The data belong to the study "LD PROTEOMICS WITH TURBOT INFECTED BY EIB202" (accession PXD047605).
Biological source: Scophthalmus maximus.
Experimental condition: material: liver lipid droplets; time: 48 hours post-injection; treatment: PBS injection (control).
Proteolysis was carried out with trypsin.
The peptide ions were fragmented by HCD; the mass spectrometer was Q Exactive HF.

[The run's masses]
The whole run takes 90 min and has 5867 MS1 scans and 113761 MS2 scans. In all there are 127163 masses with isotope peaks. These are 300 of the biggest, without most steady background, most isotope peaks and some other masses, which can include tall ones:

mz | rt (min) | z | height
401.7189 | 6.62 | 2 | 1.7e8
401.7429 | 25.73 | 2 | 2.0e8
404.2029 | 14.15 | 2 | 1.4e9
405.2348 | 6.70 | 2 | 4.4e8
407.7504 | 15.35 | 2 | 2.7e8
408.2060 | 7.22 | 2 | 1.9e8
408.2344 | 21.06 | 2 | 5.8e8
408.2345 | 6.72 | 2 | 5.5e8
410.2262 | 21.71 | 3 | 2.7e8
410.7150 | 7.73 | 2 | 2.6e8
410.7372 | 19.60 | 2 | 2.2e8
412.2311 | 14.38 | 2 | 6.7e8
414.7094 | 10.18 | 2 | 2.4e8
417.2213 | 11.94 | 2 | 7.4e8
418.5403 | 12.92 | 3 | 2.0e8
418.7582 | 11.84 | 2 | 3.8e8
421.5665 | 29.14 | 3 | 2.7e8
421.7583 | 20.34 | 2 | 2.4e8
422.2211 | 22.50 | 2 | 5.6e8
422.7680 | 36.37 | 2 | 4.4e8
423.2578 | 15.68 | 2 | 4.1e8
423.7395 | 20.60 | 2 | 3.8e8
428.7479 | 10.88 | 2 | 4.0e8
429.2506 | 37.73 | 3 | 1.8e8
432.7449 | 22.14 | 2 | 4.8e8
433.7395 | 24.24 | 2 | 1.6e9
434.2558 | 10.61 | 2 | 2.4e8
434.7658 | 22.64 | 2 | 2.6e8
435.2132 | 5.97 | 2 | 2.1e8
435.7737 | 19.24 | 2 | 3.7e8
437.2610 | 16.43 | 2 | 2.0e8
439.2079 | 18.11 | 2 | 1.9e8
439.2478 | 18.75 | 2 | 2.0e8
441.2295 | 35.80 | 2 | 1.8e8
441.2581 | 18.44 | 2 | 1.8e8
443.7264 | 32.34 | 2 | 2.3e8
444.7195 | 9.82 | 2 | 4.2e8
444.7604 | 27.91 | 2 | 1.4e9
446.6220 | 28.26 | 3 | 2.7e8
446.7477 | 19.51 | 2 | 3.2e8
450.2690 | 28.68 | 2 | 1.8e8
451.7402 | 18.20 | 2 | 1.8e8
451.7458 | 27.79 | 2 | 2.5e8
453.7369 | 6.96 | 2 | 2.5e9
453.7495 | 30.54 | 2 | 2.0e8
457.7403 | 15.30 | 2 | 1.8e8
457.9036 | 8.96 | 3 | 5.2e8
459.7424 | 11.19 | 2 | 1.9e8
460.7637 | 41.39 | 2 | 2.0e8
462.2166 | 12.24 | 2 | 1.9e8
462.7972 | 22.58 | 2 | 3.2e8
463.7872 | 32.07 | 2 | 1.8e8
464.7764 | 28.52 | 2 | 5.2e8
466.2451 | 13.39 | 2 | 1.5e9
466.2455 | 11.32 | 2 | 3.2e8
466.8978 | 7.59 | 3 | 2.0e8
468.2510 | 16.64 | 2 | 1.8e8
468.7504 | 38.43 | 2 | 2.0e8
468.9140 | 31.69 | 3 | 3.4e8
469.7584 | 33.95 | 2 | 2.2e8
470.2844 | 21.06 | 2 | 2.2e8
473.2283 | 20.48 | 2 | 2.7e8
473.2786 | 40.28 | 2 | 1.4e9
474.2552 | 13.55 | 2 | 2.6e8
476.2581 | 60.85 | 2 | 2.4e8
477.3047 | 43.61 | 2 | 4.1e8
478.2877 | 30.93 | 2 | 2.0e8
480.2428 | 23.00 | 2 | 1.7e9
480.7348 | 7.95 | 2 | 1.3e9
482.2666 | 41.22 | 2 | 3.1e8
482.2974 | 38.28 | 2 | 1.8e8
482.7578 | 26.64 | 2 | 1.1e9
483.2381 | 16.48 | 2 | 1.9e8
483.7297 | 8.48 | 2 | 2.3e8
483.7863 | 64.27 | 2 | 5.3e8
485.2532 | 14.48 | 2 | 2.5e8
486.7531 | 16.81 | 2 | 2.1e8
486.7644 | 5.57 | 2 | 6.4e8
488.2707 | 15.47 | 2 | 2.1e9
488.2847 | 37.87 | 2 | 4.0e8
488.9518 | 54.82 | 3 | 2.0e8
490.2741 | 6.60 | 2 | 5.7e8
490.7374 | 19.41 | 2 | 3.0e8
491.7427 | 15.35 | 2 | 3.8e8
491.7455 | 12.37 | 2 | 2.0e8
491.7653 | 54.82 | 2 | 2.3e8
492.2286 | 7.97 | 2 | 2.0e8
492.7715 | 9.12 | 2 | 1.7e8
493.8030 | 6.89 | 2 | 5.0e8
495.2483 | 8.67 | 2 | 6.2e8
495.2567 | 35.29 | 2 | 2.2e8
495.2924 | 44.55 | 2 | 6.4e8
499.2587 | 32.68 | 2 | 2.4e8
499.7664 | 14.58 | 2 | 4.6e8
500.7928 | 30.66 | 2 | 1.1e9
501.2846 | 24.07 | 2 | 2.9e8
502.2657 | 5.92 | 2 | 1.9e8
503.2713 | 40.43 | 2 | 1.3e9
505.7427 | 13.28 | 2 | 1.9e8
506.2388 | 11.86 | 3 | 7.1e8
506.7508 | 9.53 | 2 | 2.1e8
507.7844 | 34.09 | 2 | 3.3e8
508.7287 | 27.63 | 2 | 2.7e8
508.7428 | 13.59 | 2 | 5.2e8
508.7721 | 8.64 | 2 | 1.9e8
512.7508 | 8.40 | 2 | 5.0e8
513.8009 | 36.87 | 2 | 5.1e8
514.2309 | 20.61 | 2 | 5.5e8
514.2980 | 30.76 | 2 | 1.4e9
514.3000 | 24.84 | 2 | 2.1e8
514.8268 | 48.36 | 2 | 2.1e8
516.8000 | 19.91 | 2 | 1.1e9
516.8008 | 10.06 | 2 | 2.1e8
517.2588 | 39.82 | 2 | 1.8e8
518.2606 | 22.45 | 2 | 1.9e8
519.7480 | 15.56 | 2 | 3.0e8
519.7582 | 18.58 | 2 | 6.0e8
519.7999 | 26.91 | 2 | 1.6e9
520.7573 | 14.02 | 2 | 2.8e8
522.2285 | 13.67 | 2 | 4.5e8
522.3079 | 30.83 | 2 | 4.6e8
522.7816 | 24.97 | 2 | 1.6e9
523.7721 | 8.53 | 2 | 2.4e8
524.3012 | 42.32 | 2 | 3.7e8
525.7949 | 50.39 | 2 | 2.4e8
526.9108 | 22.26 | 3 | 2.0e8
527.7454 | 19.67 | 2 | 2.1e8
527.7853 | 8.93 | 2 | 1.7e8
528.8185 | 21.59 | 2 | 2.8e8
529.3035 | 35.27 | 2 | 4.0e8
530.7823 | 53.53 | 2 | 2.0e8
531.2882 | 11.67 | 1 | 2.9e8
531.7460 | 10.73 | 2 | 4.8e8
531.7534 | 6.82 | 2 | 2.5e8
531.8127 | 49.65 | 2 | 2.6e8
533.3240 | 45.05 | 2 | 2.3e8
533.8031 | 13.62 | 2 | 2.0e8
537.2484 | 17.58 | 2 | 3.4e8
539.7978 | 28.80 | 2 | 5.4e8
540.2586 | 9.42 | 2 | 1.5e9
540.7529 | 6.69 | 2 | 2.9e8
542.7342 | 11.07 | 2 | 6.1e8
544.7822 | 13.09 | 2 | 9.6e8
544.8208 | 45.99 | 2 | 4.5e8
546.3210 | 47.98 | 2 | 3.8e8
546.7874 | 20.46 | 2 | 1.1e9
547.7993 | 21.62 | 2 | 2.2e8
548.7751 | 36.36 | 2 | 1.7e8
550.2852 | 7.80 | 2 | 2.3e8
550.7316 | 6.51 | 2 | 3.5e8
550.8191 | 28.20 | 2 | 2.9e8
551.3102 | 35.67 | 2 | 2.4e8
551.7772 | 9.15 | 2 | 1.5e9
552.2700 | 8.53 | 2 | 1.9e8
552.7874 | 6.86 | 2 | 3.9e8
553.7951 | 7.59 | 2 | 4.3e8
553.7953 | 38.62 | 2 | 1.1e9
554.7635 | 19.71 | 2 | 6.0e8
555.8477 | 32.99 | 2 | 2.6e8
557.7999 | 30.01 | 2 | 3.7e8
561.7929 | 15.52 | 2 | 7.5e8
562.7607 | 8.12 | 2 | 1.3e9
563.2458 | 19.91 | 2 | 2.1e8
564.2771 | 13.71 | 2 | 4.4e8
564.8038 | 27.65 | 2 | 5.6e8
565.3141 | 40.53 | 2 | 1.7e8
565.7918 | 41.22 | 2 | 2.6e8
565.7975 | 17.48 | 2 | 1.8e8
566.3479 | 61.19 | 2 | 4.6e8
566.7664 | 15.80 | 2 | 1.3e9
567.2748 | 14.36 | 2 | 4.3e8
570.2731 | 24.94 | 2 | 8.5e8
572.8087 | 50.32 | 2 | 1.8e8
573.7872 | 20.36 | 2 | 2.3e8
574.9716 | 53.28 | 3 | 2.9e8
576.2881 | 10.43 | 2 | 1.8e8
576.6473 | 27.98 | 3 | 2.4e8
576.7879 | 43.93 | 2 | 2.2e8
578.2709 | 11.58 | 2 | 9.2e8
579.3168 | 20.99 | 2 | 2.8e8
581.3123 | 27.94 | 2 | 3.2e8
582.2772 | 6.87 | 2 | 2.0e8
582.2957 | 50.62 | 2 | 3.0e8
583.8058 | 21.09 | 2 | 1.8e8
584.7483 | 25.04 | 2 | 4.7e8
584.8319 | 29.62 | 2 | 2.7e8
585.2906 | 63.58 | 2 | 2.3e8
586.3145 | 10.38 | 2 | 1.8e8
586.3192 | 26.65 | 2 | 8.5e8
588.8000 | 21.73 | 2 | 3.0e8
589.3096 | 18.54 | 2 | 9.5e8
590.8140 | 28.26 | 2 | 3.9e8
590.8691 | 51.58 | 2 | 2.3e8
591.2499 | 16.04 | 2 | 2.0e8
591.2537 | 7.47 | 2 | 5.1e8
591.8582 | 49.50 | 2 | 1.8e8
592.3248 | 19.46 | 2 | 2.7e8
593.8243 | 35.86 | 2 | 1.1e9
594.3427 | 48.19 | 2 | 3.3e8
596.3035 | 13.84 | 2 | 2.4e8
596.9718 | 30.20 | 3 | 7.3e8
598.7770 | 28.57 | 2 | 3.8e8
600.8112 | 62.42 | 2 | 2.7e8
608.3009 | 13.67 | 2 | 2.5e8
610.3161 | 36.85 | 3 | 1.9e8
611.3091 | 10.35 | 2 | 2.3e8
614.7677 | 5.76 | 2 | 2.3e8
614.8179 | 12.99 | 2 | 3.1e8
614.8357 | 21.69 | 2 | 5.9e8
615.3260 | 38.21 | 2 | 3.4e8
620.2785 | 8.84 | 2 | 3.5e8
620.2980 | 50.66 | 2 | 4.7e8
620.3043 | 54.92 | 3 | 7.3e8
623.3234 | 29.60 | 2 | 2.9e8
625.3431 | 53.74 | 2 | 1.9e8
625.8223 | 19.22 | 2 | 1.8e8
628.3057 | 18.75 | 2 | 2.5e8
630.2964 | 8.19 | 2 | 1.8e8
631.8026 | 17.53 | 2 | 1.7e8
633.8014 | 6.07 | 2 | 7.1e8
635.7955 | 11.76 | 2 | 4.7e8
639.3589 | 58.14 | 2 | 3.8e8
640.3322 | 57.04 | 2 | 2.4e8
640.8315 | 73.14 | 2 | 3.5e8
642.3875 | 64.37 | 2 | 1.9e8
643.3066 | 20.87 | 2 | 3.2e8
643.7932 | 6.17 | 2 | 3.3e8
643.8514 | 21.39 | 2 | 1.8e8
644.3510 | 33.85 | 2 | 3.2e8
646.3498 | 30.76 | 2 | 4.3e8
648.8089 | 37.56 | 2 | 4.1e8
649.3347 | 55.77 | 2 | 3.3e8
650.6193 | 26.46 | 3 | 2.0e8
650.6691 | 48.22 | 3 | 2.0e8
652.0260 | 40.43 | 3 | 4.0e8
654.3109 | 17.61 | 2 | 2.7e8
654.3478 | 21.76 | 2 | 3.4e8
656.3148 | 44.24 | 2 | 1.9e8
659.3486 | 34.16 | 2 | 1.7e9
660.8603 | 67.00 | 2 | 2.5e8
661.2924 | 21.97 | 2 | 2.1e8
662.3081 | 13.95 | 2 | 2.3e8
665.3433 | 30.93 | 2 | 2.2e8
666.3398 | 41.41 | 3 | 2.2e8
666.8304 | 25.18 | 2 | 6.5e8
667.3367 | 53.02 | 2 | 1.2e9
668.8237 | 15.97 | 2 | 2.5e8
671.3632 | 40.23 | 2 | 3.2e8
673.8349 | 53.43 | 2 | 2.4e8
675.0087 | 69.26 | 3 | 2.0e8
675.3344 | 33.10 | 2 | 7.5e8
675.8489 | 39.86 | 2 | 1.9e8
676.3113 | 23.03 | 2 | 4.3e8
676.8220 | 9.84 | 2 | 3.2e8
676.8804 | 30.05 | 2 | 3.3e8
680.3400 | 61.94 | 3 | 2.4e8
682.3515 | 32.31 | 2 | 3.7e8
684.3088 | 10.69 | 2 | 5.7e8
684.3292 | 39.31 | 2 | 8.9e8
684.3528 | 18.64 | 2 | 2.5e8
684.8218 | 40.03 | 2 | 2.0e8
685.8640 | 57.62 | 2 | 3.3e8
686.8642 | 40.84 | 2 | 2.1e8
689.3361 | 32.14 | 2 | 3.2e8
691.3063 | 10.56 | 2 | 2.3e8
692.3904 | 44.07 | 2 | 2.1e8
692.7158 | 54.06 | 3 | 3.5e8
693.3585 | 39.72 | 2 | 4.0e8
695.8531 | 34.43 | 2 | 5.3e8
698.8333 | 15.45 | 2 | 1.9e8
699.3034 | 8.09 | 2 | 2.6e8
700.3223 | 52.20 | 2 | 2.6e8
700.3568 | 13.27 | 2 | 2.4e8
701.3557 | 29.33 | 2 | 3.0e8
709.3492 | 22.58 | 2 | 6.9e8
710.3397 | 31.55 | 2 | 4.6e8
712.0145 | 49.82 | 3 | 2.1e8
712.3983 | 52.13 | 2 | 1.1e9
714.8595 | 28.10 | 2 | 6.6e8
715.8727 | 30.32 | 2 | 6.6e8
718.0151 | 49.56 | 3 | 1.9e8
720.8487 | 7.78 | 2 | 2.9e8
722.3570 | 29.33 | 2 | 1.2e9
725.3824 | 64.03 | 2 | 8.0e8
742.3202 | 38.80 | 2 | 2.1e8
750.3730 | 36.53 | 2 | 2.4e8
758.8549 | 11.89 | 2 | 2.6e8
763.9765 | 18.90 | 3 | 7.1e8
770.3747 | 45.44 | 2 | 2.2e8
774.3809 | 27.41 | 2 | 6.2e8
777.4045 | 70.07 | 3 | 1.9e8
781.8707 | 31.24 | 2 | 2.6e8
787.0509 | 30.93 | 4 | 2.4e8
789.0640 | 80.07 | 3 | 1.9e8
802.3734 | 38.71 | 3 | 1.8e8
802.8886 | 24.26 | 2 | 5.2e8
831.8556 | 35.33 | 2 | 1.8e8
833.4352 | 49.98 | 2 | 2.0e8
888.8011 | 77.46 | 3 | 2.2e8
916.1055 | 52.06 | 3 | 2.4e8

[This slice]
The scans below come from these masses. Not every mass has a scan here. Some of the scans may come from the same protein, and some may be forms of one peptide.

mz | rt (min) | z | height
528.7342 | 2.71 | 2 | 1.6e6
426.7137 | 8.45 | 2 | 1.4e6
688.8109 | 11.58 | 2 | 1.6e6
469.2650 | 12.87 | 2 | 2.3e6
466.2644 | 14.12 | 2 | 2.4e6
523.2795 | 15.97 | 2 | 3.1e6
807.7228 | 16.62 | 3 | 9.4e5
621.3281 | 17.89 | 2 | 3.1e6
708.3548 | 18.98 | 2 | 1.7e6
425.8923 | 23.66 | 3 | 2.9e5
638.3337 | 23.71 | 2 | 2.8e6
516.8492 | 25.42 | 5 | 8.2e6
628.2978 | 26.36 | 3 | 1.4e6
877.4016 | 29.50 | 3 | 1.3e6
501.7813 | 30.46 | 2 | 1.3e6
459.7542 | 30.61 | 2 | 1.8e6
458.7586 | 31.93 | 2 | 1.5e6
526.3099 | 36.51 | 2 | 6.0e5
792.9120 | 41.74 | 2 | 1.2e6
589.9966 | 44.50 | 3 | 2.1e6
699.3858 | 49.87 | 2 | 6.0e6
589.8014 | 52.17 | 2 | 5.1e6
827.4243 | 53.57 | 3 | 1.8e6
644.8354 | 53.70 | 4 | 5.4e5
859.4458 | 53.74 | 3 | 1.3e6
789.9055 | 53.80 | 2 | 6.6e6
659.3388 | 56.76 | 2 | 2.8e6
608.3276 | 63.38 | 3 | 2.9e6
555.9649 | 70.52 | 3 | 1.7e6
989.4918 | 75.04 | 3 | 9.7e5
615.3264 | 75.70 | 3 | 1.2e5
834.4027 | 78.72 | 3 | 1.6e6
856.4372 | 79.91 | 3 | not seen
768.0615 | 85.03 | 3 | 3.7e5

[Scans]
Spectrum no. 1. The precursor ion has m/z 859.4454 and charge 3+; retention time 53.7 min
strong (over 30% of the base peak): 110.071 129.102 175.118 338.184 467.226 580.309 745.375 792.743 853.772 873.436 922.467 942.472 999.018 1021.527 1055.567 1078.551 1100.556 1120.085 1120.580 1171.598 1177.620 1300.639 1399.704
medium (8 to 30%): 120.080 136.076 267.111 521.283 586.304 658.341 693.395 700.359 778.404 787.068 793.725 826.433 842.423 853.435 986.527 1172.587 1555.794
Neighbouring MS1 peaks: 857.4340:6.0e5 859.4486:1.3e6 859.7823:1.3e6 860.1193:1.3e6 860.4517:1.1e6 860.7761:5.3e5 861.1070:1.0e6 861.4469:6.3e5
Fragment ions:
- y1, 175.118
- y4, 521.283
- y5, 658.341
- y6, 745.375
- y7, 873.436
- y8, 986.527
- y9, 1100.556
- y10, 1171.598
- y10^2, 586.304
- y11, 1300.639
- y12, 1399.704
- y12^2, 700.359
- y14, 1555.794
- y14^2, 778.404
- y17^2, 942.472
- y18^2, 999.018
- y19^2, 1055.567
- y20^2, 1120.085
- y21^3, 792.743
- b3, 338.184
- b4, 467.226
- b5, 580.309
- b6, 693.395
- b8, 922.467
- b9, 1021.527
- b10, 1078.551
- b11, 1177.620
- precursor-H2O^3, 853.435
- precursor-NH3^3, 853.772
- int(HE), 267.111
- imm. H, 110.071
- imm. F, 120.080
- y20^2 iso1, 1120.580
Leading candidate: VTHELLDNVGVVEANLQSHAQFR, 99%

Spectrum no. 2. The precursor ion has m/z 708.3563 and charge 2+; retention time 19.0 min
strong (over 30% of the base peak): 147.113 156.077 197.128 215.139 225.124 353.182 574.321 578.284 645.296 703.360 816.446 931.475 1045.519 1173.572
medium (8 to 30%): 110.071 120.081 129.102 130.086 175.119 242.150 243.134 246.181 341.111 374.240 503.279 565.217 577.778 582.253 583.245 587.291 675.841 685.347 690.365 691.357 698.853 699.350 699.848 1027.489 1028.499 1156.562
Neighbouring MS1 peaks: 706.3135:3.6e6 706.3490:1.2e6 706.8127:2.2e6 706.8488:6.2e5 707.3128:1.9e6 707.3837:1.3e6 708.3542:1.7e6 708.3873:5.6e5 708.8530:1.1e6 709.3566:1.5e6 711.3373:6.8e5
Fragment ions:
- y1, 147.113
- y2, 246.181
- y3, 374.240
- y4, 503.279
- y5, 574.321
- y6, 703.360
- y7, 816.446
- y8, 931.475
- y9, 1045.519
- y10, 1173.572
- y10^2, 587.291
- b2, 243.134
- y1-H2O, 129.102
- y1-NH3, 130.086
- y6-H2O, 685.347
- y9-NH3, 1028.499
- y10-H2O^2, 578.284
- b2-H2O, 225.124
- b3-H2O, 353.182
- b5-H2O, 582.253
- a2, 215.139
- precursor-H2O^2, 699.350
- precursor-NH3^2, 699.848
- int(LQ), 242.150
Leading candidate: ELQNDLEAEQVK, 99%

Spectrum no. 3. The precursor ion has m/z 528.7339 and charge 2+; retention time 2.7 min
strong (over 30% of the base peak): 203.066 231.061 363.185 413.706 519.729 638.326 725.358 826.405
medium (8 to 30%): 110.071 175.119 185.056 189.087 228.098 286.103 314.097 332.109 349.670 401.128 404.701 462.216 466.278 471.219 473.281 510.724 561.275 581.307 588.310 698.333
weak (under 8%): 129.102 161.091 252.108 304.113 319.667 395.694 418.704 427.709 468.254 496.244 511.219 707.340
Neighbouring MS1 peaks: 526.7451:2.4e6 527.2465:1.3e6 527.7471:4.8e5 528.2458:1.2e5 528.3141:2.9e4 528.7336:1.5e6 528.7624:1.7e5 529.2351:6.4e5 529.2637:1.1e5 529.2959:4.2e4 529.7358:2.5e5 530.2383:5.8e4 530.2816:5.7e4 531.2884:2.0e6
Fragment ions:
- y1, 175.119
- y3, 466.278
- y4, 581.307
- y5, 638.326
- y5^2, 319.667
- y6, 725.358
- y6^2, 363.185
- y7, 826.405
- y7^2, 413.706
- y8^2, 471.219
- b2, 231.061
- b3, 332.109
- y7-H2O^2, 404.701
- y8-H2O^2, 462.216
- b3-H2O, 314.097
- b4-H2O, 401.128
- a2, 203.066
- a3, 304.113
- precursor-H2O^2, 519.729
- int(TS-CO), 161.091
- int(TS), 189.087
Leading candidate: DDTSGDYKR, 90%

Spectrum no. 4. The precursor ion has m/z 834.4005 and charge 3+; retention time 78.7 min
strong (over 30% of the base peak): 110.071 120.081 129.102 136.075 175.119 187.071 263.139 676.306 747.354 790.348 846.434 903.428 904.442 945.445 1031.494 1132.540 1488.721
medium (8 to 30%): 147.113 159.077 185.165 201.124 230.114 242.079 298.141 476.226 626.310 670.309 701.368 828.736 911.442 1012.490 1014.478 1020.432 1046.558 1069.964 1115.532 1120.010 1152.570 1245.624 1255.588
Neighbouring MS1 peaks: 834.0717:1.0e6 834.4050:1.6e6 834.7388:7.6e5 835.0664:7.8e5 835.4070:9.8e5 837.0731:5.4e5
Fragment ions:
- y1, 175.119
- y3, 476.226
- y5, 676.306
- y6, 790.348
- y7, 903.428
- y8, 1031.494
- y9, 1132.540
- y10, 1245.624
- y13, 1488.721
- b2, 187.071
- b7, 670.309
- b10, 1012.490
- b13, 1255.588
- y8-NH3, 1014.478
- a2, 159.077
- int(VT), 201.124
- int(TQ), 230.114
- int(PAE), 298.141
Leading candidate: DASPAEVTQIGDALTQLNAEWDR selected as M+1, 95%

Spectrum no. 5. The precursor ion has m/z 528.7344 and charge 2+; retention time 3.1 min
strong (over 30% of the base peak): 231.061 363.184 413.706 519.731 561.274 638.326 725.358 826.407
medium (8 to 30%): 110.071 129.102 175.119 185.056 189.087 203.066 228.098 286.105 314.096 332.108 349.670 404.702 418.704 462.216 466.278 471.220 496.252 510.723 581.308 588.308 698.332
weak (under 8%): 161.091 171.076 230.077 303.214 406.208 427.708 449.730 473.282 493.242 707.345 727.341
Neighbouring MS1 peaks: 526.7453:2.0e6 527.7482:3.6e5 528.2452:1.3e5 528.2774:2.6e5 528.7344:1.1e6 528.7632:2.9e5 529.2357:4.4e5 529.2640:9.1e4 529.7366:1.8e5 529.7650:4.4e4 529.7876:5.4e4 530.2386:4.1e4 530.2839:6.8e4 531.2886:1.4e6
The same precursor as scan 3 and at about the same time. Recurring here: scan 3's y3, y4, y5, y6, y6^2, y7, y7^2 and y8^2.
Fragment ions:
- y1, 175.119
- y2, 303.214
- y3, 466.278
- y4, 581.308
- y5, 638.326
- y6, 725.358
- y6^2, 363.184
- y7, 826.407
- y7^2, 413.706
- y8^2, 471.220
- b2, 231.061
- b3, 332.108
- y6-H2O, 707.345
- y7-H2O^2, 404.702
- y8-H2O^2, 462.216
- b3-H2O, 314.096
- a2, 203.066
- precursor-H2O^2, 519.731
- int(TS-CO), 161.091
- int(TS-H2O), 171.076
- int(TS), 189.087
Leading candidate: DDTSGDYKR, 90%

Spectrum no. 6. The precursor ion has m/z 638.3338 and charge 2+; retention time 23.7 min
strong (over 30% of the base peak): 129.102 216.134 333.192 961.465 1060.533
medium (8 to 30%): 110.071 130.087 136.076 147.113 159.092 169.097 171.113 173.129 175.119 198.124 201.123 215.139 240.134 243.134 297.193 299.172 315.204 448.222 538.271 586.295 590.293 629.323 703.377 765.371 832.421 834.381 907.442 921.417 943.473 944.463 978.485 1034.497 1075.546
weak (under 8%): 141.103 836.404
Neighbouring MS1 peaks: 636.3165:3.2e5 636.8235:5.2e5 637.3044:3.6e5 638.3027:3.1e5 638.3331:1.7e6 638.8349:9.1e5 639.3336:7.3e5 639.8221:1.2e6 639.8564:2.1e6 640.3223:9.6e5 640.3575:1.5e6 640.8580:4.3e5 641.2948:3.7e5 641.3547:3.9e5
Fragment ions:
- y1, 147.113
- y2, 333.192
- y3, 448.222
- y5, 590.293
- y6, 703.377
- y7, 832.421
- y8, 961.465
- y9, 1060.533
- b2, 216.134
- b3, 315.204
- b9, 943.473
- y1-H2O, 129.102
- y1-NH3, 130.087
- b2-H2O, 198.124
- b3-H2O, 297.193
- precursor-H2O^2, 629.323
- int(EL-CO), 215.139
- int(EL), 243.134
- imm. W, 159.092
Leading candidate: SKVEELAADWK, 99%

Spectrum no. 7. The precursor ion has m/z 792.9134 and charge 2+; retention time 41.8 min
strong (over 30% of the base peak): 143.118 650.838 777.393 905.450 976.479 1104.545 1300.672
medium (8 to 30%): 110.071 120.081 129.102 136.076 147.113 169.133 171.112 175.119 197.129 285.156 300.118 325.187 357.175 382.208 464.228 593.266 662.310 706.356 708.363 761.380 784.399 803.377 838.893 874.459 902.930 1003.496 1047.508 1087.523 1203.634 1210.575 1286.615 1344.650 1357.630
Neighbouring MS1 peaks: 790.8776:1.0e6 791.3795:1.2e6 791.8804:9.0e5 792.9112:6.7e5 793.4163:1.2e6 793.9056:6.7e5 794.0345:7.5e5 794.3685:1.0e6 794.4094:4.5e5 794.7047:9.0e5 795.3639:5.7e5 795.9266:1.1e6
Fragment ions:
- y1, 175.119
- y4, 464.228
- y5, 593.266
- y6, 706.356
- y7, 777.393
- y8, 905.450
- y9, 976.479
- y10, 1104.545
- y12, 1300.672
- y12^2, 650.838
- b2, 171.112
- b3, 285.156
- b4, 382.208
- y10-NH3, 1087.523
- a2, 143.118
- precursor-NH3^2, 784.399
- int(PV-CO), 169.133
- int(PV), 197.129
- int(LNP), 325.187
Leading candidate: GLNPVQAQALEASMR, 99%

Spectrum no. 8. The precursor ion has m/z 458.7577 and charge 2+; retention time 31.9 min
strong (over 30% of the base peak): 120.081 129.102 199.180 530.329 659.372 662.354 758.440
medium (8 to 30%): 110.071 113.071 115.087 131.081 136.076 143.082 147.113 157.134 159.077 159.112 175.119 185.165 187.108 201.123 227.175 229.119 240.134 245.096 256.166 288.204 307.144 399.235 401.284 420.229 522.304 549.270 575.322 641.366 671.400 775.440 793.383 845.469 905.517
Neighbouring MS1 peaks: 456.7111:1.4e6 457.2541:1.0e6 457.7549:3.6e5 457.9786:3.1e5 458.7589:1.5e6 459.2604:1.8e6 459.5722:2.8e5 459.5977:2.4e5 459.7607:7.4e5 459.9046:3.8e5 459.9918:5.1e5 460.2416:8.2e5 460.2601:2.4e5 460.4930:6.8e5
Fragment ions:
- y1, 175.119
- y2, 288.204
- y3, 401.284
- y4, 530.329
- y5, 659.372
- y6, 758.440
- y7, 845.469
- b2, 159.077
- y5-H2O, 641.366
- b3-H2O, 240.134
- a2, 131.081
Leading candidate: ASVEELLR, 99%
Probably mixed in: AALLELC(cam)K (2+, m/z 459.26): b2 143.082, y1 147.113, b3 256.166, y2 307.144, y3 420.229, y4 549.270, y5 662.354, y6 775.440

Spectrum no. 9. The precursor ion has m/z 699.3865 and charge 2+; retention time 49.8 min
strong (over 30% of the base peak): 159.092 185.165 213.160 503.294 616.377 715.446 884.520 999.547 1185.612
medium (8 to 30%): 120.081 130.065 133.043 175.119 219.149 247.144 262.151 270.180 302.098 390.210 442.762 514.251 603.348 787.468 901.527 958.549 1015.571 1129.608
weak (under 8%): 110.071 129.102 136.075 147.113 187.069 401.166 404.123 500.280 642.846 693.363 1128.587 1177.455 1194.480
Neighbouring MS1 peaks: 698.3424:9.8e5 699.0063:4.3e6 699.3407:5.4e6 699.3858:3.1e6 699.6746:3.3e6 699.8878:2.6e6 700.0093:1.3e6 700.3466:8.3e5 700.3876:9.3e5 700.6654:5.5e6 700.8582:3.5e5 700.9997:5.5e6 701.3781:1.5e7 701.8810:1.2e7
Fragment ions:
- y1, 175.119
- y5, 603.348
- y7, 787.468
- y8, 884.520
- y8^2, 442.762
- y9, 999.547
- y9^2, 500.280
- y10, 1128.587
- y11, 1185.612
- y12^2, 642.846
- b2, 213.160
- b3, 270.180
- b5, 514.251
- a2, 185.165
- int(GE), 187.069
- int(GED), 302.098
- int(VGED), 401.166
Leading candidate: LVGEDPALSELVR, 99%
Probably mixed in: VFC(cam)DQTTNNGGWVLIQSR (3+, m/z 699.00): b2 247.144, y2 262.151, y3 390.210, y4 503.294, y5 616.377, y6 715.446, y7 901.527, y8 958.549, y9 1015.571, y10 1129.608, b11 1194.480

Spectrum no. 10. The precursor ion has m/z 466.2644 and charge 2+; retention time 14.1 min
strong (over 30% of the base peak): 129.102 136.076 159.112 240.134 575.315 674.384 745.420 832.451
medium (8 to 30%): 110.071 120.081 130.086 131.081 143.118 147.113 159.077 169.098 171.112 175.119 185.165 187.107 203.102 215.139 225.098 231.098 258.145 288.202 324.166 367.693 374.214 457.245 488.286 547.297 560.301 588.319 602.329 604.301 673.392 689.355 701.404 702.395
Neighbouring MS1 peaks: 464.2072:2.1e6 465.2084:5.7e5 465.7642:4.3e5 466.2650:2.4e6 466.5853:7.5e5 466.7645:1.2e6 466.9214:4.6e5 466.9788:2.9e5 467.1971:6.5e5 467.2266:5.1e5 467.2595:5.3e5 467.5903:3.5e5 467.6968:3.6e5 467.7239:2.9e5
Fragment ions:
- y1, 175.119
- y2, 288.202
- y4, 488.286
- y5, 575.315
- y6, 674.384
- y7, 745.420
- y8, 832.451
- b2, 187.107
- b3, 258.145
- b2-H2O, 169.098
- b3-H2O, 240.134
- a2, 159.112
- int(SA-CO), 131.081
- int(AV-CO), 143.118
- int(SA), 159.077
- int(AV), 171.112
Leading candidate: VSAVSAELR, 99%

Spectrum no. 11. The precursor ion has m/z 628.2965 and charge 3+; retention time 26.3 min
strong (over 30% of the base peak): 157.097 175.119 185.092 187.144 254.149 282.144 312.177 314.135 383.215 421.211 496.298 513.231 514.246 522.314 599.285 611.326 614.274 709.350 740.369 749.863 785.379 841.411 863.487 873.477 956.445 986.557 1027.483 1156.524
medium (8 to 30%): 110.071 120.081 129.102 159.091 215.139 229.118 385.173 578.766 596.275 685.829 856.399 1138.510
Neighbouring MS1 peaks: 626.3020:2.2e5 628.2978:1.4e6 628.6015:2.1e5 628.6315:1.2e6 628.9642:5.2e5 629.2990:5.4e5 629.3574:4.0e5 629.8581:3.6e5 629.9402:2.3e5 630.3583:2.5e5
Fragment ions:
- y1, 175.119
- y2, 312.177
- y3, 383.215
- y4, 496.298
- y5, 611.326
- y6, 740.369
- y7, 841.411
- y7^2, 421.211
- y8, 956.445
- y9, 1027.483
- y9^2, 514.246
- y10, 1156.524
- y10^2, 578.766
- y12^2, 685.829
- y14^2, 749.863
- y15^2, 785.379
- y17^3, 599.285
- b2, 185.092
- b3, 314.135
- b4, 385.173
- b6, 513.231
- b7, 614.274
- b9, 856.399
- y10-H2O, 1138.510
- b7-H2O, 596.275
- b8-H2O, 709.350
- a2, 157.097
- int(TI-CO), 187.144
- int(TI), 215.139
- int(DL), 229.118
- imm. H, 110.071
Leading candidate: SPEAGATIEADTEDLAHR, 95%

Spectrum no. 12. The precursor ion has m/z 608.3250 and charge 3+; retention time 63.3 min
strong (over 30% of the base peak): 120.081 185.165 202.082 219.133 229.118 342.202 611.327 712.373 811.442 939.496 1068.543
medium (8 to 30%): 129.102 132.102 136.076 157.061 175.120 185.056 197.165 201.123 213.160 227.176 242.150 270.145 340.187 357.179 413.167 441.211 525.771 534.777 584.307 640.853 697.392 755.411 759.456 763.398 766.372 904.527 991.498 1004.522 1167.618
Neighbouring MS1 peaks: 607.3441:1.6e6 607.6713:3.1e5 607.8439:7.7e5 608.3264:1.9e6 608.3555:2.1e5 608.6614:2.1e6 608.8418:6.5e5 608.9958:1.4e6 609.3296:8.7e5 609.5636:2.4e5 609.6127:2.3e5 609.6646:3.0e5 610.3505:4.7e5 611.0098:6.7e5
Fragment ions:
- y1, 175.120
- y5, 611.327
- y6, 712.373
- y7, 811.442
- y8, 939.496
- y9, 1068.543
- y9^2, 534.777
- y10, 1167.618
- y10^2, 584.307
- y11^2, 640.853
- y12^2, 697.392
- b2, 202.082
- y9-H2O^2, 525.771
- b2-NH3, 185.056
- b4-NH3, 413.167
- int(LV-CO), 185.165
- int(VT), 201.123
- int(LV), 213.160
- int(LL), 227.176
- int(LD), 229.118
- int(LDL), 342.202
- int(VEQ), 357.179
Leading candidate: SNLDLLVEQVTGIHER, 99%

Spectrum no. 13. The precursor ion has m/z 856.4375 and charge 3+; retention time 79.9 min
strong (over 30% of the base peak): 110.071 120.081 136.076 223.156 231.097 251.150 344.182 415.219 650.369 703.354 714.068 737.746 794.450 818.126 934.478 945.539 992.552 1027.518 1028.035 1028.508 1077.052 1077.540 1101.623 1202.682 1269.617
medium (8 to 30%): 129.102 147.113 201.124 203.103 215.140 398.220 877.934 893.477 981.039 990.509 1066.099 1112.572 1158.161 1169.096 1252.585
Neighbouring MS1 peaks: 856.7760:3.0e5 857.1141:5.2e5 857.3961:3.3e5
Fragment ions:
- y1, 147.113
- y7, 703.354
- y10, 990.509
- y17^2, 877.934
- y18^2, 934.478
- y19^2, 1027.518
- y20^2, 1077.052
- y21^2, 1112.572
- y22^2, 1169.096
- b2, 231.097
- b3, 344.182
- b4, 415.219
- y1-H2O, 129.102
- a2, 203.103
- imm. H, 110.071
Leading candidate: TELAVWLEQAEHAVSSLPATATDK, 90%

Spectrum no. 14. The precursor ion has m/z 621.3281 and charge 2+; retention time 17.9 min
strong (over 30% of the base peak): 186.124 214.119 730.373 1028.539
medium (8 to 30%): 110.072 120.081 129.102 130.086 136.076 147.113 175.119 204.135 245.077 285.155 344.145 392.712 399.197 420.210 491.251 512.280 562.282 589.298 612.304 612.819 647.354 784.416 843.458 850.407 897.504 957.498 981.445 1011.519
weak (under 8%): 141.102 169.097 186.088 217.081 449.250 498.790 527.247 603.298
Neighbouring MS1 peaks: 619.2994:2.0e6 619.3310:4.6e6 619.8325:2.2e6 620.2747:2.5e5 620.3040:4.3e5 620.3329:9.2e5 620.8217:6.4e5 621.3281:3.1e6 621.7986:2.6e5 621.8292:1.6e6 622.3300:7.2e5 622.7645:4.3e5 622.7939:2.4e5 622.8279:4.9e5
Fragment ions:
- y1, 147.113
- y2, 204.135
- y4, 420.210
- y5, 491.251
- y6, 562.282
- y8, 730.373
- y9, 843.458
- y10, 957.498
- y11, 1028.539
- b2, 214.119
- b3, 285.155
- b4, 399.197
- b5, 512.280
- y1-H2O, 129.102
- y1-NH3, 130.086
- y11-NH3, 1011.519
- a2, 186.124
- precursor-NH3^2, 612.819
- int(PA-CO), 141.102
- int(PA), 169.097
- int(AN), 186.088
- int(TD), 217.081
- int(PAAATD), 527.247
Leading candidate: NVANLPAAATDGK, 99%

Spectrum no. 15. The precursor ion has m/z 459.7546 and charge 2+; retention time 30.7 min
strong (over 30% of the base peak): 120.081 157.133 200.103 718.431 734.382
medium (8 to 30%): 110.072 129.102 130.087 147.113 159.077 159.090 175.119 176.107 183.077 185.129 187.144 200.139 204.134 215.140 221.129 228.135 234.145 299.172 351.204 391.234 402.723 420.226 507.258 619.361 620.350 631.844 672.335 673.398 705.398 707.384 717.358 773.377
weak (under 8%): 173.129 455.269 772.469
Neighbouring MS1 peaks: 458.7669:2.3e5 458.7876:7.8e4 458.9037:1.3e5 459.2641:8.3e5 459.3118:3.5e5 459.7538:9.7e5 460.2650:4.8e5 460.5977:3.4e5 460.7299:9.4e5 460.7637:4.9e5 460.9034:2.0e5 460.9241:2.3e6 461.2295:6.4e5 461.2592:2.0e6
Fragment ions:
- y1, 147.113
- y2, 234.145
- y3, 420.226
- y4, 507.258
- y6, 734.382
- b2, 185.129
- b3, 299.172
- y1-H2O, 129.102
- y1-NH3, 130.087
- y6-NH3, 717.358
- a2, 157.133
- int(IN-CO), 200.139
- int(IN), 228.135
- imm. W, 159.090
Leading candidate: AINLSWSK, 99%

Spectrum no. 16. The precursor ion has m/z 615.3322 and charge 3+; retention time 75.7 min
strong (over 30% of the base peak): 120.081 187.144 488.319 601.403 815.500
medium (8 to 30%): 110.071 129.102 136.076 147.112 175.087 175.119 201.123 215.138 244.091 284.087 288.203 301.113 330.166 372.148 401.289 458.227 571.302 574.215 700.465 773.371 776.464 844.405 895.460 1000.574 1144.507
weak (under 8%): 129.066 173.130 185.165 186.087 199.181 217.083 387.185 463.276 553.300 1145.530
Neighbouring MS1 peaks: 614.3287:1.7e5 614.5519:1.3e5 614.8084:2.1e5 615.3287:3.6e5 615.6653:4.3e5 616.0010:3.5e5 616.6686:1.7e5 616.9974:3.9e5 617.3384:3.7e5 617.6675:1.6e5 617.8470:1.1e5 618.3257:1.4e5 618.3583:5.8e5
Fragment ions:
- y1, 175.119
- y2, 288.203
- y3, 401.289
- y4, 488.319
- y5, 601.403
- y6, 700.465
- y7, 815.500
- y9, 1000.574
- b2, 215.138
- b3, 330.166
- b4, 458.227
- b5, 571.302
- b7, 773.371
- b8, 844.405
- b11, 1144.507
- y8-H2O^2, 463.276
- b5-H2O, 553.300
- a2, 187.144
- int(AG), 129.066
- int(LS-CO), 173.130
- int(GQ), 186.087
- int(LS), 201.123
- int(DQ), 244.091
- int(GQD), 301.113
- int(LSDA), 387.185
Leading candidate: TLDQLSDAGQDVISLLR, 99%

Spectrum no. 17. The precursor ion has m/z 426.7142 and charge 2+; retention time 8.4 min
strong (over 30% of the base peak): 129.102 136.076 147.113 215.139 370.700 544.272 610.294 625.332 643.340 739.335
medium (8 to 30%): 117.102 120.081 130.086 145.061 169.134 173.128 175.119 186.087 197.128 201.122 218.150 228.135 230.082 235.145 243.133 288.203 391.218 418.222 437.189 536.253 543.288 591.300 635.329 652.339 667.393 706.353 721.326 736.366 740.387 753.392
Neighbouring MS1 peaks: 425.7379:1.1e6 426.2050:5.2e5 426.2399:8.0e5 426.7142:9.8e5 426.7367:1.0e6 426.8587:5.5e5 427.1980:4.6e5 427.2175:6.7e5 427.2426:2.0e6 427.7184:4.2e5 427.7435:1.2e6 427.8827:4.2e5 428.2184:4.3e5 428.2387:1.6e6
Fragment ions:
- y1, 175.119
- y5, 610.294
- y6, 739.335
- b2, 243.133
- y6-H2O, 721.326
- a2, 215.139
- imm. F, 120.081
Leading candidate: LESFNSR, 30%

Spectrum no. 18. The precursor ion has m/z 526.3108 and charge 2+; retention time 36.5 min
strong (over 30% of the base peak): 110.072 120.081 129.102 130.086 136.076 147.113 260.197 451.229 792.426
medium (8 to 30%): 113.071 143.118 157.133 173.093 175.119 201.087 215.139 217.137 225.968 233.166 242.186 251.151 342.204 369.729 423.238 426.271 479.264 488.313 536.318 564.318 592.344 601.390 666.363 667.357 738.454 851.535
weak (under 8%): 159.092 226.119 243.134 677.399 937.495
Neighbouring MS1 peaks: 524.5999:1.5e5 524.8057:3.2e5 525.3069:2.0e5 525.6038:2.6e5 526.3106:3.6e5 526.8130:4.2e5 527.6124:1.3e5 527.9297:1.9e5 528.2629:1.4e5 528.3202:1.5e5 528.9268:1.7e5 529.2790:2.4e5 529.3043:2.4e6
Fragment ions:
- y1, 147.113
- y2, 260.197
- y4, 488.313
- y5, 601.390
- y6, 738.454
- y6^2, 369.729
- y7, 851.535
- y7^2, 426.271
- b2, 201.087
- b4, 451.229
- b4^2, 226.119
- b5, 564.318
- b6, 677.399
- b7, 792.426
- y1-H2O, 129.102
- y1-NH3, 130.086
- y2-H2O, 242.186
- a2, 173.093
- a4, 423.238
- a5, 536.318
- int(EL-CO), 215.139
- int(EL), 243.134
- int(LH), 251.151
- int(ILD), 342.204
- int(HILD), 479.264
- imm. H, 110.072
Leading candidate: AELHILDIK, 99%

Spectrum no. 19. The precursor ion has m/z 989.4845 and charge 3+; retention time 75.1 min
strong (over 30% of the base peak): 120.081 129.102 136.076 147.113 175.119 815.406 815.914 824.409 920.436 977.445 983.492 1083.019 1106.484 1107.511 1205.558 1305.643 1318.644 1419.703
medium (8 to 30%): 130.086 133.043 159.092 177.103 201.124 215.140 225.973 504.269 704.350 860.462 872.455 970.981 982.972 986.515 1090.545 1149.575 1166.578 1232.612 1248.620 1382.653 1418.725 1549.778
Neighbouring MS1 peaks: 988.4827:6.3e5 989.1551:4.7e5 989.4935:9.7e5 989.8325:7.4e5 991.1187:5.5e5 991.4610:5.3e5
Fragment ions:
- y1, 147.113
- y4, 504.269
- y6, 704.350
- y9, 977.445
- y10, 1106.484
- y11, 1205.558
- y12, 1318.644
- y13, 1419.703
- b8, 860.462
- b10, 1090.545
- b12, 1248.620
- b13, 1305.643
- b14, 1418.725
- y1-H2O, 129.102
- y1-NH3, 130.086
- y22-H2O^2, 1166.578
- b16-NH3^2, 815.914
- b17-NH3^2, 872.455
- b19-NH3^2, 986.515
- precursor-NH3^3, 983.492
- int(LS), 201.124
- int(TL), 215.140
Leading candidate: KAELSSLMETSAGLQTLVEGSEAELEDK selected as M+1, 70%; else KAELSSLMETSAGLQ(deam)TLVEGSEAELEDK, 20%

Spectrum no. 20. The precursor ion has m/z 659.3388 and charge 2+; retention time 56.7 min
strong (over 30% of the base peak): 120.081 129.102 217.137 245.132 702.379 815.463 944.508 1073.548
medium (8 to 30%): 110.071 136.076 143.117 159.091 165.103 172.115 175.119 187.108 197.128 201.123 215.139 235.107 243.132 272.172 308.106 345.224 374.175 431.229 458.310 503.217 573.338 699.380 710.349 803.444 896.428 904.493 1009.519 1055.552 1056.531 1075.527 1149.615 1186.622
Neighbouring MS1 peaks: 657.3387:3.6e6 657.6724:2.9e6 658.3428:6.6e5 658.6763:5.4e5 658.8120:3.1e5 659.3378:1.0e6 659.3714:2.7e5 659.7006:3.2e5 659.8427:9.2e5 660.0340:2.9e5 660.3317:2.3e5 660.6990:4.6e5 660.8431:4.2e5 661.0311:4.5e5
Fragment ions:
- y1, 175.119
- y3, 345.224
- y4, 458.310
- y5, 573.338
- y6, 702.379
- y7, 815.463
- y8, 944.508
- y9, 1073.548
- y10, 1186.622
- b2, 245.132
- b3, 374.175
- b4, 503.217
- y9-NH3, 1056.531
- a2, 217.137
- int(LE-CO), 215.139
- int(LE), 243.132
Leading candidate: MLEELEDIGLR, 99%

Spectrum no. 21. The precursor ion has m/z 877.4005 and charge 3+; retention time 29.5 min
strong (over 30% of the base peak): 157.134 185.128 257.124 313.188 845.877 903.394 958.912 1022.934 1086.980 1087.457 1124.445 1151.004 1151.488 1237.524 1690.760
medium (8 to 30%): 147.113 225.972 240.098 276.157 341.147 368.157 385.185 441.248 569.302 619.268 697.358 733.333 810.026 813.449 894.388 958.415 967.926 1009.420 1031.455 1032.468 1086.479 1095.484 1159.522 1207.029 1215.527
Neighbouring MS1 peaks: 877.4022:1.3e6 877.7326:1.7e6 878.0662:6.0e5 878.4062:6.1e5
Fragment ions:
- y1, 147.113
- y2, 276.157
- y7, 894.388
- y8, 1009.420
- y9, 1124.445
- y10, 1237.524
- y10^2, 619.268
- y14, 1690.760
- y14^2, 845.877
- y15^2, 903.394
- y17^2, 1031.455
- y18^2, 1095.484
- y19^2, 1159.522
- b2, 185.128
- b3, 313.188
- b4, 441.248
- b5, 569.302
- b6, 697.358
- y16-H2O^2, 958.415
- y16-NH3^2, 958.912
- y17-NH3^2, 1022.934
- y18-H2O^2, 1086.479
- y18-NH3^2, 1086.980
- y19-NH3^2, 1151.004
- a2, 157.134
- int(QQ), 257.124
- int(QDP), 341.147
- int(QQQ), 385.185
Leading candidate: ALQQQQQDPENILDDDKMDEEK, 99%

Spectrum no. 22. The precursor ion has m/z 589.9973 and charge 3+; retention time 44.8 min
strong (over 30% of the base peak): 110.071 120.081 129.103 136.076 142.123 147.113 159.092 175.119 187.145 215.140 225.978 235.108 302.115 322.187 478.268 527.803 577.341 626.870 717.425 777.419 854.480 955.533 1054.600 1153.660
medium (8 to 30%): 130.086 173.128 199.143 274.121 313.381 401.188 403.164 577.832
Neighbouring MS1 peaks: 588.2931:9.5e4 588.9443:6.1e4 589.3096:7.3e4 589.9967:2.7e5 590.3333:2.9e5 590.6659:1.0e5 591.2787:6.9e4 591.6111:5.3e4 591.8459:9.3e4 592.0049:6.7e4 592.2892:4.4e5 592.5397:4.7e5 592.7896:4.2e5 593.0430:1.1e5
Fragment ions:
- y1, 175.119
- y6, 717.425
- y7, 854.480
- y8, 955.533
- y8^2, 478.268
- y9, 1054.600
- y9^2, 527.803
- y10, 1153.660
- y10^2, 577.341
- y11^2, 626.870
- y13^2, 777.419
- b2, 215.140
- a2, 187.145
- int(VV), 199.143
- int(DW-CO), 274.121
- int(DW), 302.115
- int(TDW), 403.164
- imm. H, 110.071
- imm. W, 159.092
Leading candidate: LTDWVVVTHQTIVTR, 99%

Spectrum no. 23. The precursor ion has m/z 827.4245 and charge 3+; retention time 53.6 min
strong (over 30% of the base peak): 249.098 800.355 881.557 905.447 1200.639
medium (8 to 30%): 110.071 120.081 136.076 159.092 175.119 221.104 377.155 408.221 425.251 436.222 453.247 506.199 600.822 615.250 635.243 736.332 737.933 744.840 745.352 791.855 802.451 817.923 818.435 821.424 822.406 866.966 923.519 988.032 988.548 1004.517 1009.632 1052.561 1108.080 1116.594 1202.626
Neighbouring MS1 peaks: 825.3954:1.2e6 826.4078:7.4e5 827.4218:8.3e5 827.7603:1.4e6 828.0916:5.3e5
Fragment ions:
- y1, 175.119
- y8, 881.557
- y9, 1009.632
- y14^2, 737.933
- y15^2, 802.451
- y16^2, 866.966
- y17^2, 923.519
- y18^2, 988.032
- y19^2, 1052.561
- y20^2, 1116.594
- b2, 249.098
- b3, 377.155
- b4, 506.199
- b5, 635.243
- b13^2, 736.332
- b14^2, 800.355
- y20-NH3^2, 1108.080
- b14-NH3^2, 791.855
- a2, 221.104
- precursor-H2O^3, 821.424
- imm. H, 110.071
Leading candidate: (pyro)-QHQEELEEGLASHQPVLAVLNR, 90%

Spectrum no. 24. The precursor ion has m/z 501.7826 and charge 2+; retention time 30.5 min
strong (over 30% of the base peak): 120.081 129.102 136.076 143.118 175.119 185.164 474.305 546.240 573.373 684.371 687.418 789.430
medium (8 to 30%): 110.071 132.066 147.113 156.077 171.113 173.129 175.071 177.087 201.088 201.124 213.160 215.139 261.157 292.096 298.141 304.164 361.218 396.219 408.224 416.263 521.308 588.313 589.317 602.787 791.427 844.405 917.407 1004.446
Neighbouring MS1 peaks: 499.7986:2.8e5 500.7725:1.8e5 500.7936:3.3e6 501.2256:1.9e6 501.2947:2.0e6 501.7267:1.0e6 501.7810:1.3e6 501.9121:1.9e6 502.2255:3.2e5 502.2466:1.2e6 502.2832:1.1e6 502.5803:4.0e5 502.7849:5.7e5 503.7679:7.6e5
Fragment ions:
- y1, 175.119
- y3, 361.218
- y4, 474.305
- y5, 573.373
- y6, 687.418
- b3-H2O, 298.141
- a2, 175.071
Leading candidate: DSINVLVSR, 99%

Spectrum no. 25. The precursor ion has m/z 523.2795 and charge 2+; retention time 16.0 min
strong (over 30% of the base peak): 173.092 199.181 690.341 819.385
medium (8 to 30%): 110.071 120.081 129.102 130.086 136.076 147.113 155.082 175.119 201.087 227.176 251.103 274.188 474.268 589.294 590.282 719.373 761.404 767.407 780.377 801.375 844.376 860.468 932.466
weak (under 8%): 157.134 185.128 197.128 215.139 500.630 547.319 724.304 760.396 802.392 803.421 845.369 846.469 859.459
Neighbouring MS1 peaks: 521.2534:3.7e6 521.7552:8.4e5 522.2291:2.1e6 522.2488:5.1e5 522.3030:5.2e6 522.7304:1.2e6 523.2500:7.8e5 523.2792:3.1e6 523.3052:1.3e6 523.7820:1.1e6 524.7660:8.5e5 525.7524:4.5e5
Fragment ions:
- y1, 175.119
- y2, 274.188
- y4, 474.268
- y5, 589.294
- y6, 690.341
- y7, 819.385
- y8, 932.466
- b2, 227.176
- y7-H2O, 801.375
- a2, 199.181
- int(AE-CO), 173.092
- int(AE), 201.087
Leading candidate: LLETDAEVR, 99%

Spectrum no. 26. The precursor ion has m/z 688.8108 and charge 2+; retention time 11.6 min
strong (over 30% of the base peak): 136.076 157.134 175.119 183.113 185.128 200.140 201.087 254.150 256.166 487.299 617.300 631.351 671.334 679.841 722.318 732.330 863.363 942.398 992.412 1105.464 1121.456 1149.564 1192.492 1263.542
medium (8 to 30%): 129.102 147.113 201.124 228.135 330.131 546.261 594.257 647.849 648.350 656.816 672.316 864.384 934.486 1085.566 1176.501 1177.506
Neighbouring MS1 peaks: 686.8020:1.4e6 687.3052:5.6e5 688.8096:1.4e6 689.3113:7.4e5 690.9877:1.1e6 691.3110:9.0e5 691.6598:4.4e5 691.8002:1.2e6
Fragment ions:
- y1, 175.119
- y4, 546.261
- y5, 617.300
- y6, 732.330
- y7, 863.363
- y8, 992.412
- y9, 1121.456
- y10, 1192.492
- b2, 185.128
- b3, 256.166
- b9-NH3, 942.398
- a2, 157.134
- int(AE), 201.087
- int(AEE), 330.131
Leading candidate: ALAEEMDAQNER, 99%

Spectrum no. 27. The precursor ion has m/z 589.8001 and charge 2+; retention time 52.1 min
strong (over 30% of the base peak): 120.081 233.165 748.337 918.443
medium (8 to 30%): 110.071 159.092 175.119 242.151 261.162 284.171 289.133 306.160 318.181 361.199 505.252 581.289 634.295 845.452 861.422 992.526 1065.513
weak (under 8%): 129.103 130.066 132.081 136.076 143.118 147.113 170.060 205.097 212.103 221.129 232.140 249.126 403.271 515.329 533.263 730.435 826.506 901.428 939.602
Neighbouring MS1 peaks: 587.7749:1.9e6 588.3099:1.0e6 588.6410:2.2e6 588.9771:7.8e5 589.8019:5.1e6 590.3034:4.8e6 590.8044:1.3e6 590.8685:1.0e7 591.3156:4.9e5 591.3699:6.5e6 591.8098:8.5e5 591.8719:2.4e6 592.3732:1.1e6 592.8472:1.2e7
Fragment ions:
- y1, 175.119
- y2, 232.140
- y4, 505.252
- y5, 634.295
- y6, 748.337
- y7, 861.422
- y8, 918.443
- y9, 1065.513
- y9^2, 533.263
- b2, 261.162
- b3, 318.181
- a2, 233.165
- precursor-NH3^2, 581.289
- int(FG), 205.097
- imm. F, 120.081
- imm. W, 159.092
Leading candidate: LFGLNESWGR, 99%

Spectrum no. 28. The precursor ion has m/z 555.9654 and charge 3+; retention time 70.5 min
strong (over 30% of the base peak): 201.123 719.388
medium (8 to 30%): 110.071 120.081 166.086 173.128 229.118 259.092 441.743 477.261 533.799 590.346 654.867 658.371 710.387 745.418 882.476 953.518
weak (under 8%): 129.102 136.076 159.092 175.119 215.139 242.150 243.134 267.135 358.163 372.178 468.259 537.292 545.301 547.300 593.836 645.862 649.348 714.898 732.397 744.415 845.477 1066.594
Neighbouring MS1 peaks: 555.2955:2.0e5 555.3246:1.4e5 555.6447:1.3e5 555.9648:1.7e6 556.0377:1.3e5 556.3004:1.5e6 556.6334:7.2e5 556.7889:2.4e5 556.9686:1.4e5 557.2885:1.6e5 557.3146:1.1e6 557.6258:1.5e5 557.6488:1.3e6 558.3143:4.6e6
Fragment ions:
- y1, 175.119
- y4, 545.301
- y6, 745.418
- y7, 882.476
- y7^2, 441.743
- y8, 953.518
- y8^2, 477.261
- y9, 1066.594
- y9^2, 533.799
- y10^2, 590.346
- y11^2, 654.867
- y12^2, 719.388
- b2, 229.118
- b3, 358.163
- y8-H2O^2, 468.259
- y11-H2O^2, 645.862
- y12-H2O^2, 710.387
- a2, 201.123
- int(LE-CO), 215.139
- int(LQ), 242.150
- int(LE), 243.134
- int(EE), 259.092
- int(LEE), 372.178
- imm. H, 110.071
Leading candidate: DLEELLAHSIELQR, 99%

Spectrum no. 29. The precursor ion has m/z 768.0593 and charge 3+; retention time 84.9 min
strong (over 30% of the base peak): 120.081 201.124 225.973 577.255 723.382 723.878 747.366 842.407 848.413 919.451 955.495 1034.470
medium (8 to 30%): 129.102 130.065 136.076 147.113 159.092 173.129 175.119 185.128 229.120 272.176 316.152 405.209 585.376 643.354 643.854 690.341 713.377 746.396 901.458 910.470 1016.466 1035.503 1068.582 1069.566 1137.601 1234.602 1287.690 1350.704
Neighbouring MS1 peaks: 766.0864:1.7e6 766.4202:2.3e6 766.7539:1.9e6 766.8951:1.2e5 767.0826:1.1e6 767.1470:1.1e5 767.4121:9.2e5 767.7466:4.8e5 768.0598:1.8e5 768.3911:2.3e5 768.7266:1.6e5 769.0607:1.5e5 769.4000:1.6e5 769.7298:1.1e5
Fragment ions:
- y1, 175.119
- y3, 405.209
- y5, 577.255
- y6, 690.341
- y7, 747.366
- y8, 848.413
- y9, 919.451
- y10, 1034.470
- y12, 1234.602
- b7, 842.407
- b8, 955.495
- b9, 1068.582
- y10-H2O, 1016.466
- b10-H2O, 1137.601
- a2, 272.176
- int(LS-CO), 173.129
- int(LS), 201.124
- int(LD), 229.120
- int(SLD), 316.152
- imm. W, 159.092
Leading candidate: WLDAVQELLSLDATGLGDTER, 99%

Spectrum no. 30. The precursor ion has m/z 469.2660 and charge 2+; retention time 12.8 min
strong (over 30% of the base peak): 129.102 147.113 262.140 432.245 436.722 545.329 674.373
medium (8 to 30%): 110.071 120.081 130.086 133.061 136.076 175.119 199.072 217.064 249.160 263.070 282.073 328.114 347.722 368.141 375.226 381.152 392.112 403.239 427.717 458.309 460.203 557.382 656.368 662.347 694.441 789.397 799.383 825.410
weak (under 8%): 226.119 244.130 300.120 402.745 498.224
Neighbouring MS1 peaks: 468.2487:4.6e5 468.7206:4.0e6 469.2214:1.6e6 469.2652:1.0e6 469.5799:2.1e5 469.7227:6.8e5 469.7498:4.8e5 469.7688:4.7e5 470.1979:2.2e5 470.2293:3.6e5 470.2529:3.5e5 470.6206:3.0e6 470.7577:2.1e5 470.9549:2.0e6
Fragment ions:
- y1, 175.119
- y4, 458.309
- y5, 557.382
- y6, 694.441
- y6^2, 347.722
- b3, 381.152
- y7-NH3^2, 403.239
- imm. H, 110.071
Leading candidate: DQHVGILR, 75%
Probably mixed in: M(ox)DELGIDK (2+, m/z 468.72): y1 147.113, y2 262.140, b2 263.070, y3 375.226, b3 392.112, y4 432.245, y5 545.329, y6 674.373, y7 789.397

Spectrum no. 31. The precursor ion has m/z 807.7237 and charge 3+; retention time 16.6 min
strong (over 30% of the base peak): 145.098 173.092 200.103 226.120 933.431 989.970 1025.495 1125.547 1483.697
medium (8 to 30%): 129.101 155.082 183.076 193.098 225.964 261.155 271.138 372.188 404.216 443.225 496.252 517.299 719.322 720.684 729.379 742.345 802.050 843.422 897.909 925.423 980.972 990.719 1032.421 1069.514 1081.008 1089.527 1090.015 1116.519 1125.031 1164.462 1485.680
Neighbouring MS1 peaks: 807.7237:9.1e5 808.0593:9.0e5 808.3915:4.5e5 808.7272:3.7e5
Fragment ions:
- y3, 404.216
- y4, 517.299
- y6, 729.379
- y7, 843.422
- y9, 1069.514
- y13, 1483.697
- y13^2, 742.345
- y16^2, 897.909
- y17^2, 933.431
- y18^2, 989.970
- y19^2, 1025.495
- y20^2, 1089.527
- y21^2, 1125.031
- b2, 173.092
- b4, 372.188
- b5, 443.225
- y1-H2O, 129.101
- y18-H2O^2, 980.972
- y20-NH3^2, 1081.008
- y21-NH3^2, 1116.519
- b2-H2O, 155.082
- b3-H2O, 226.120
- a2, 145.098
- precursor-NH3^3, 802.050
- int(AQ), 200.103
- int(AQA), 271.138
Leading candidate: ATAQALASSHPETSPENPDLQEK, 99%

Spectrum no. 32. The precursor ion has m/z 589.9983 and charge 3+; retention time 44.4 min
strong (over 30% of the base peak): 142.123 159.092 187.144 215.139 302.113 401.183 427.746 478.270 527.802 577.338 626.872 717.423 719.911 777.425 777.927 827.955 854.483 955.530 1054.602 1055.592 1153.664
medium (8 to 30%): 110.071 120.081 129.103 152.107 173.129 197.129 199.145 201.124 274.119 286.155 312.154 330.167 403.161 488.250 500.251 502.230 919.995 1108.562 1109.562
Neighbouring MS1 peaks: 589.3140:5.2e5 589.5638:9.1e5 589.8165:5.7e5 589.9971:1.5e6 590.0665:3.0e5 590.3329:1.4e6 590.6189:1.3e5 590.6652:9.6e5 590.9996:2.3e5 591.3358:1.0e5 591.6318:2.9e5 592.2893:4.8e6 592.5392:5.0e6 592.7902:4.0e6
The same precursor as scan 22 and at about the same time. Shared peaks include that scan's y8, y8^2, y9, y9^2, y10, y10^2, y11^2 and y13^2.
Fragment ions:
- y6, 717.423
- y7, 854.483
- y7^2, 427.746
- y8, 955.530
- y8^2, 478.270
- y9, 1054.602
- y9^2, 527.802
- y10, 1153.664
- y10^2, 577.338
- y11^2, 626.872
- y12^2, 719.911
- y13^2, 777.425
- y14^2, 827.955
- b2, 215.139
- b3, 330.167
- b2-H2O, 197.129
- b3-H2O, 312.154
- a2, 187.144
- int(VT-CO), 173.129
- int(VV), 199.145
- int(VT), 201.124
- int(DW-CO), 274.119
- int(WV), 286.155
- int(DW), 302.113
- int(DWV), 401.183
- int(TDW), 403.161
- int(DWVV), 500.251
- int(TDWV), 502.230
- imm. H, 110.071
- imm. W, 159.092
- y13^2 iso1, 777.927
Leading candidate: LTDWVVVTHQTIVTR, 99%

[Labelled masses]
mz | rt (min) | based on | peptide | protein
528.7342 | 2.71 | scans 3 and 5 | DDTSGDYKR | Annexin (A0A2U9C6W4)
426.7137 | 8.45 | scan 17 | LESFNSR (only a guess) | Putative utrophin (A0A2U9CTT6), if the peptide is right
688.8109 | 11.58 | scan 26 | ALAEEMDAQNER | Putative utrophin (A0A2U9CTT6)
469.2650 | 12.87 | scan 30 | DQHVGILR (uncertain) | Putative utrophin (A0A2U9CTT6), if the peptide is right
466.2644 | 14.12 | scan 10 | VSAVSAELR | Putative utrophin (A0A2U9CTT6)
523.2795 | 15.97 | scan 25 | LLETDAEVR | Putative utrophin (A0A2U9CTT6)
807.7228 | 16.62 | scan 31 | ATAQALASSHPETSPENPDLQEK | Putative utrophin (A0A2U9CTT6)
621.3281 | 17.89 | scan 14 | NVANLPAAATDGK | Putative utrophin (A0A2U9CTT6)
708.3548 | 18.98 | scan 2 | ELQNDLEAEQVK | Putative utrophin (A0A2U9CTT6)
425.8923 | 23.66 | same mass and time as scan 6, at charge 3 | SKVEELAADWK | Putative utrophin (A0A2U9CTT6)
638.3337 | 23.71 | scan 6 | SKVEELAADWK | Putative utrophin (A0A2U9CTT6)
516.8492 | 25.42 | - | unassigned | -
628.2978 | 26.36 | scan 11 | SPEAGATIEADTEDLAHR | Putative utrophin (A0A2U9CTT6)
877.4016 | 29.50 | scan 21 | ALQQQQQDPENILDDDKMDEEK | Putative utrophin (A0A2U9CTT6)
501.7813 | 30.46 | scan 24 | DSINVLVSR | Putative utrophin (A0A2U9CTT6)
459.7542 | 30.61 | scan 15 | AINLSWSK | Putative utrophin (A0A2U9CTT6)
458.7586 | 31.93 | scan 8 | ASVEELLR | Putative utrophin (A0A2U9CTT6)
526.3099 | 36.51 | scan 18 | AELHILDIK | Putative utrophin (A0A2U9CTT6)
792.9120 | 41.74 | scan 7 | GLNPVQAQALEASMR | Putative utrophin (A0A2U9CTT6)
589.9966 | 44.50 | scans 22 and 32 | LTDWVVVTHQTIVTR | Putative utrophin (A0A2U9CTT6)
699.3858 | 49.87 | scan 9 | LVGEDPALSELVR | Putative utrophin (A0A2U9CTT6)
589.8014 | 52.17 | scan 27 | LFGLNESWGR | Putative utrophin (A0A2U9CTT6)
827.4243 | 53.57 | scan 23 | (pyro)-QHQEELEEGLASHQPVLAVLNR | Putative utrophin (A0A2U9CTT6)
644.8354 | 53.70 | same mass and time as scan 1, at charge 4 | VTHELLDNVGVVEANLQSHAQFR | Putative utrophin (A0A2U9CTT6)
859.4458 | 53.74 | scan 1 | VTHELLDNVGVVEANLQSHAQFR | Putative utrophin (A0A2U9CTT6)
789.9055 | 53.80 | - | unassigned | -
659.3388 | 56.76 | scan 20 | MLEELEDIGLR | Putative utrophin (A0A2U9CTT6)
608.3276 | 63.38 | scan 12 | SNLDLLVEQVTGIHER | Putative utrophin (A0A2U9CTT6)
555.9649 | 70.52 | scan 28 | DLEELLAHSIELQR | Putative utrophin (A0A2U9CTT6)
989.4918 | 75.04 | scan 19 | KAELSSLMETSAGLQTLVEGSEAELEDK selected as M+1 (uncertain) | Putative utrophin (A0A2U9CTT6)
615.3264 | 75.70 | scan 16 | TLDQLSDAGQDVISLLR | Putative utrophin (A0A2U9CTT6)
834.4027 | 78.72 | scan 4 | DASPAEVTQIGDALTQLNAEWDR selected as M+1 | Putative utrophin (A0A2U9CTT6)
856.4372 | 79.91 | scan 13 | TELAVWLEQAEHAVSSLPATATDK | Putative utrophin (A0A2U9CTT6)
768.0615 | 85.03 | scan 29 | WLDAVQELLSLDATGLGDTER | Putative utrophin (A0A2U9CTT6)

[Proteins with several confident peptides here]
- Scans 1, 2, 4, 6, 7, 8, 9, 10, 11, 12, 13, 14, 15, 16, 18, 19, 20, 21, 22, 23, 24, 25, 26, 27, 28, 29, 31 and 32: 27 peptides of Putative utrophin (SMAX5B_019673, A0A2U9CTT6). These scans cover residues 474-485, 595-629, 690-698, 717-739, 809-817, 1006-1026, 1162-1170, 1377-1389, 1436-1444, 1578-1615, 1673-1683, 1782-1811, 1937-1952, 1959-1981, 2038-2059, 2101-2113, 2116-2139, 2146-2157, 2188-2218, 2224-2253, 2258-2271 and 2281-2291 of its 3481 residues. Scans 17 and 30 may belong here too.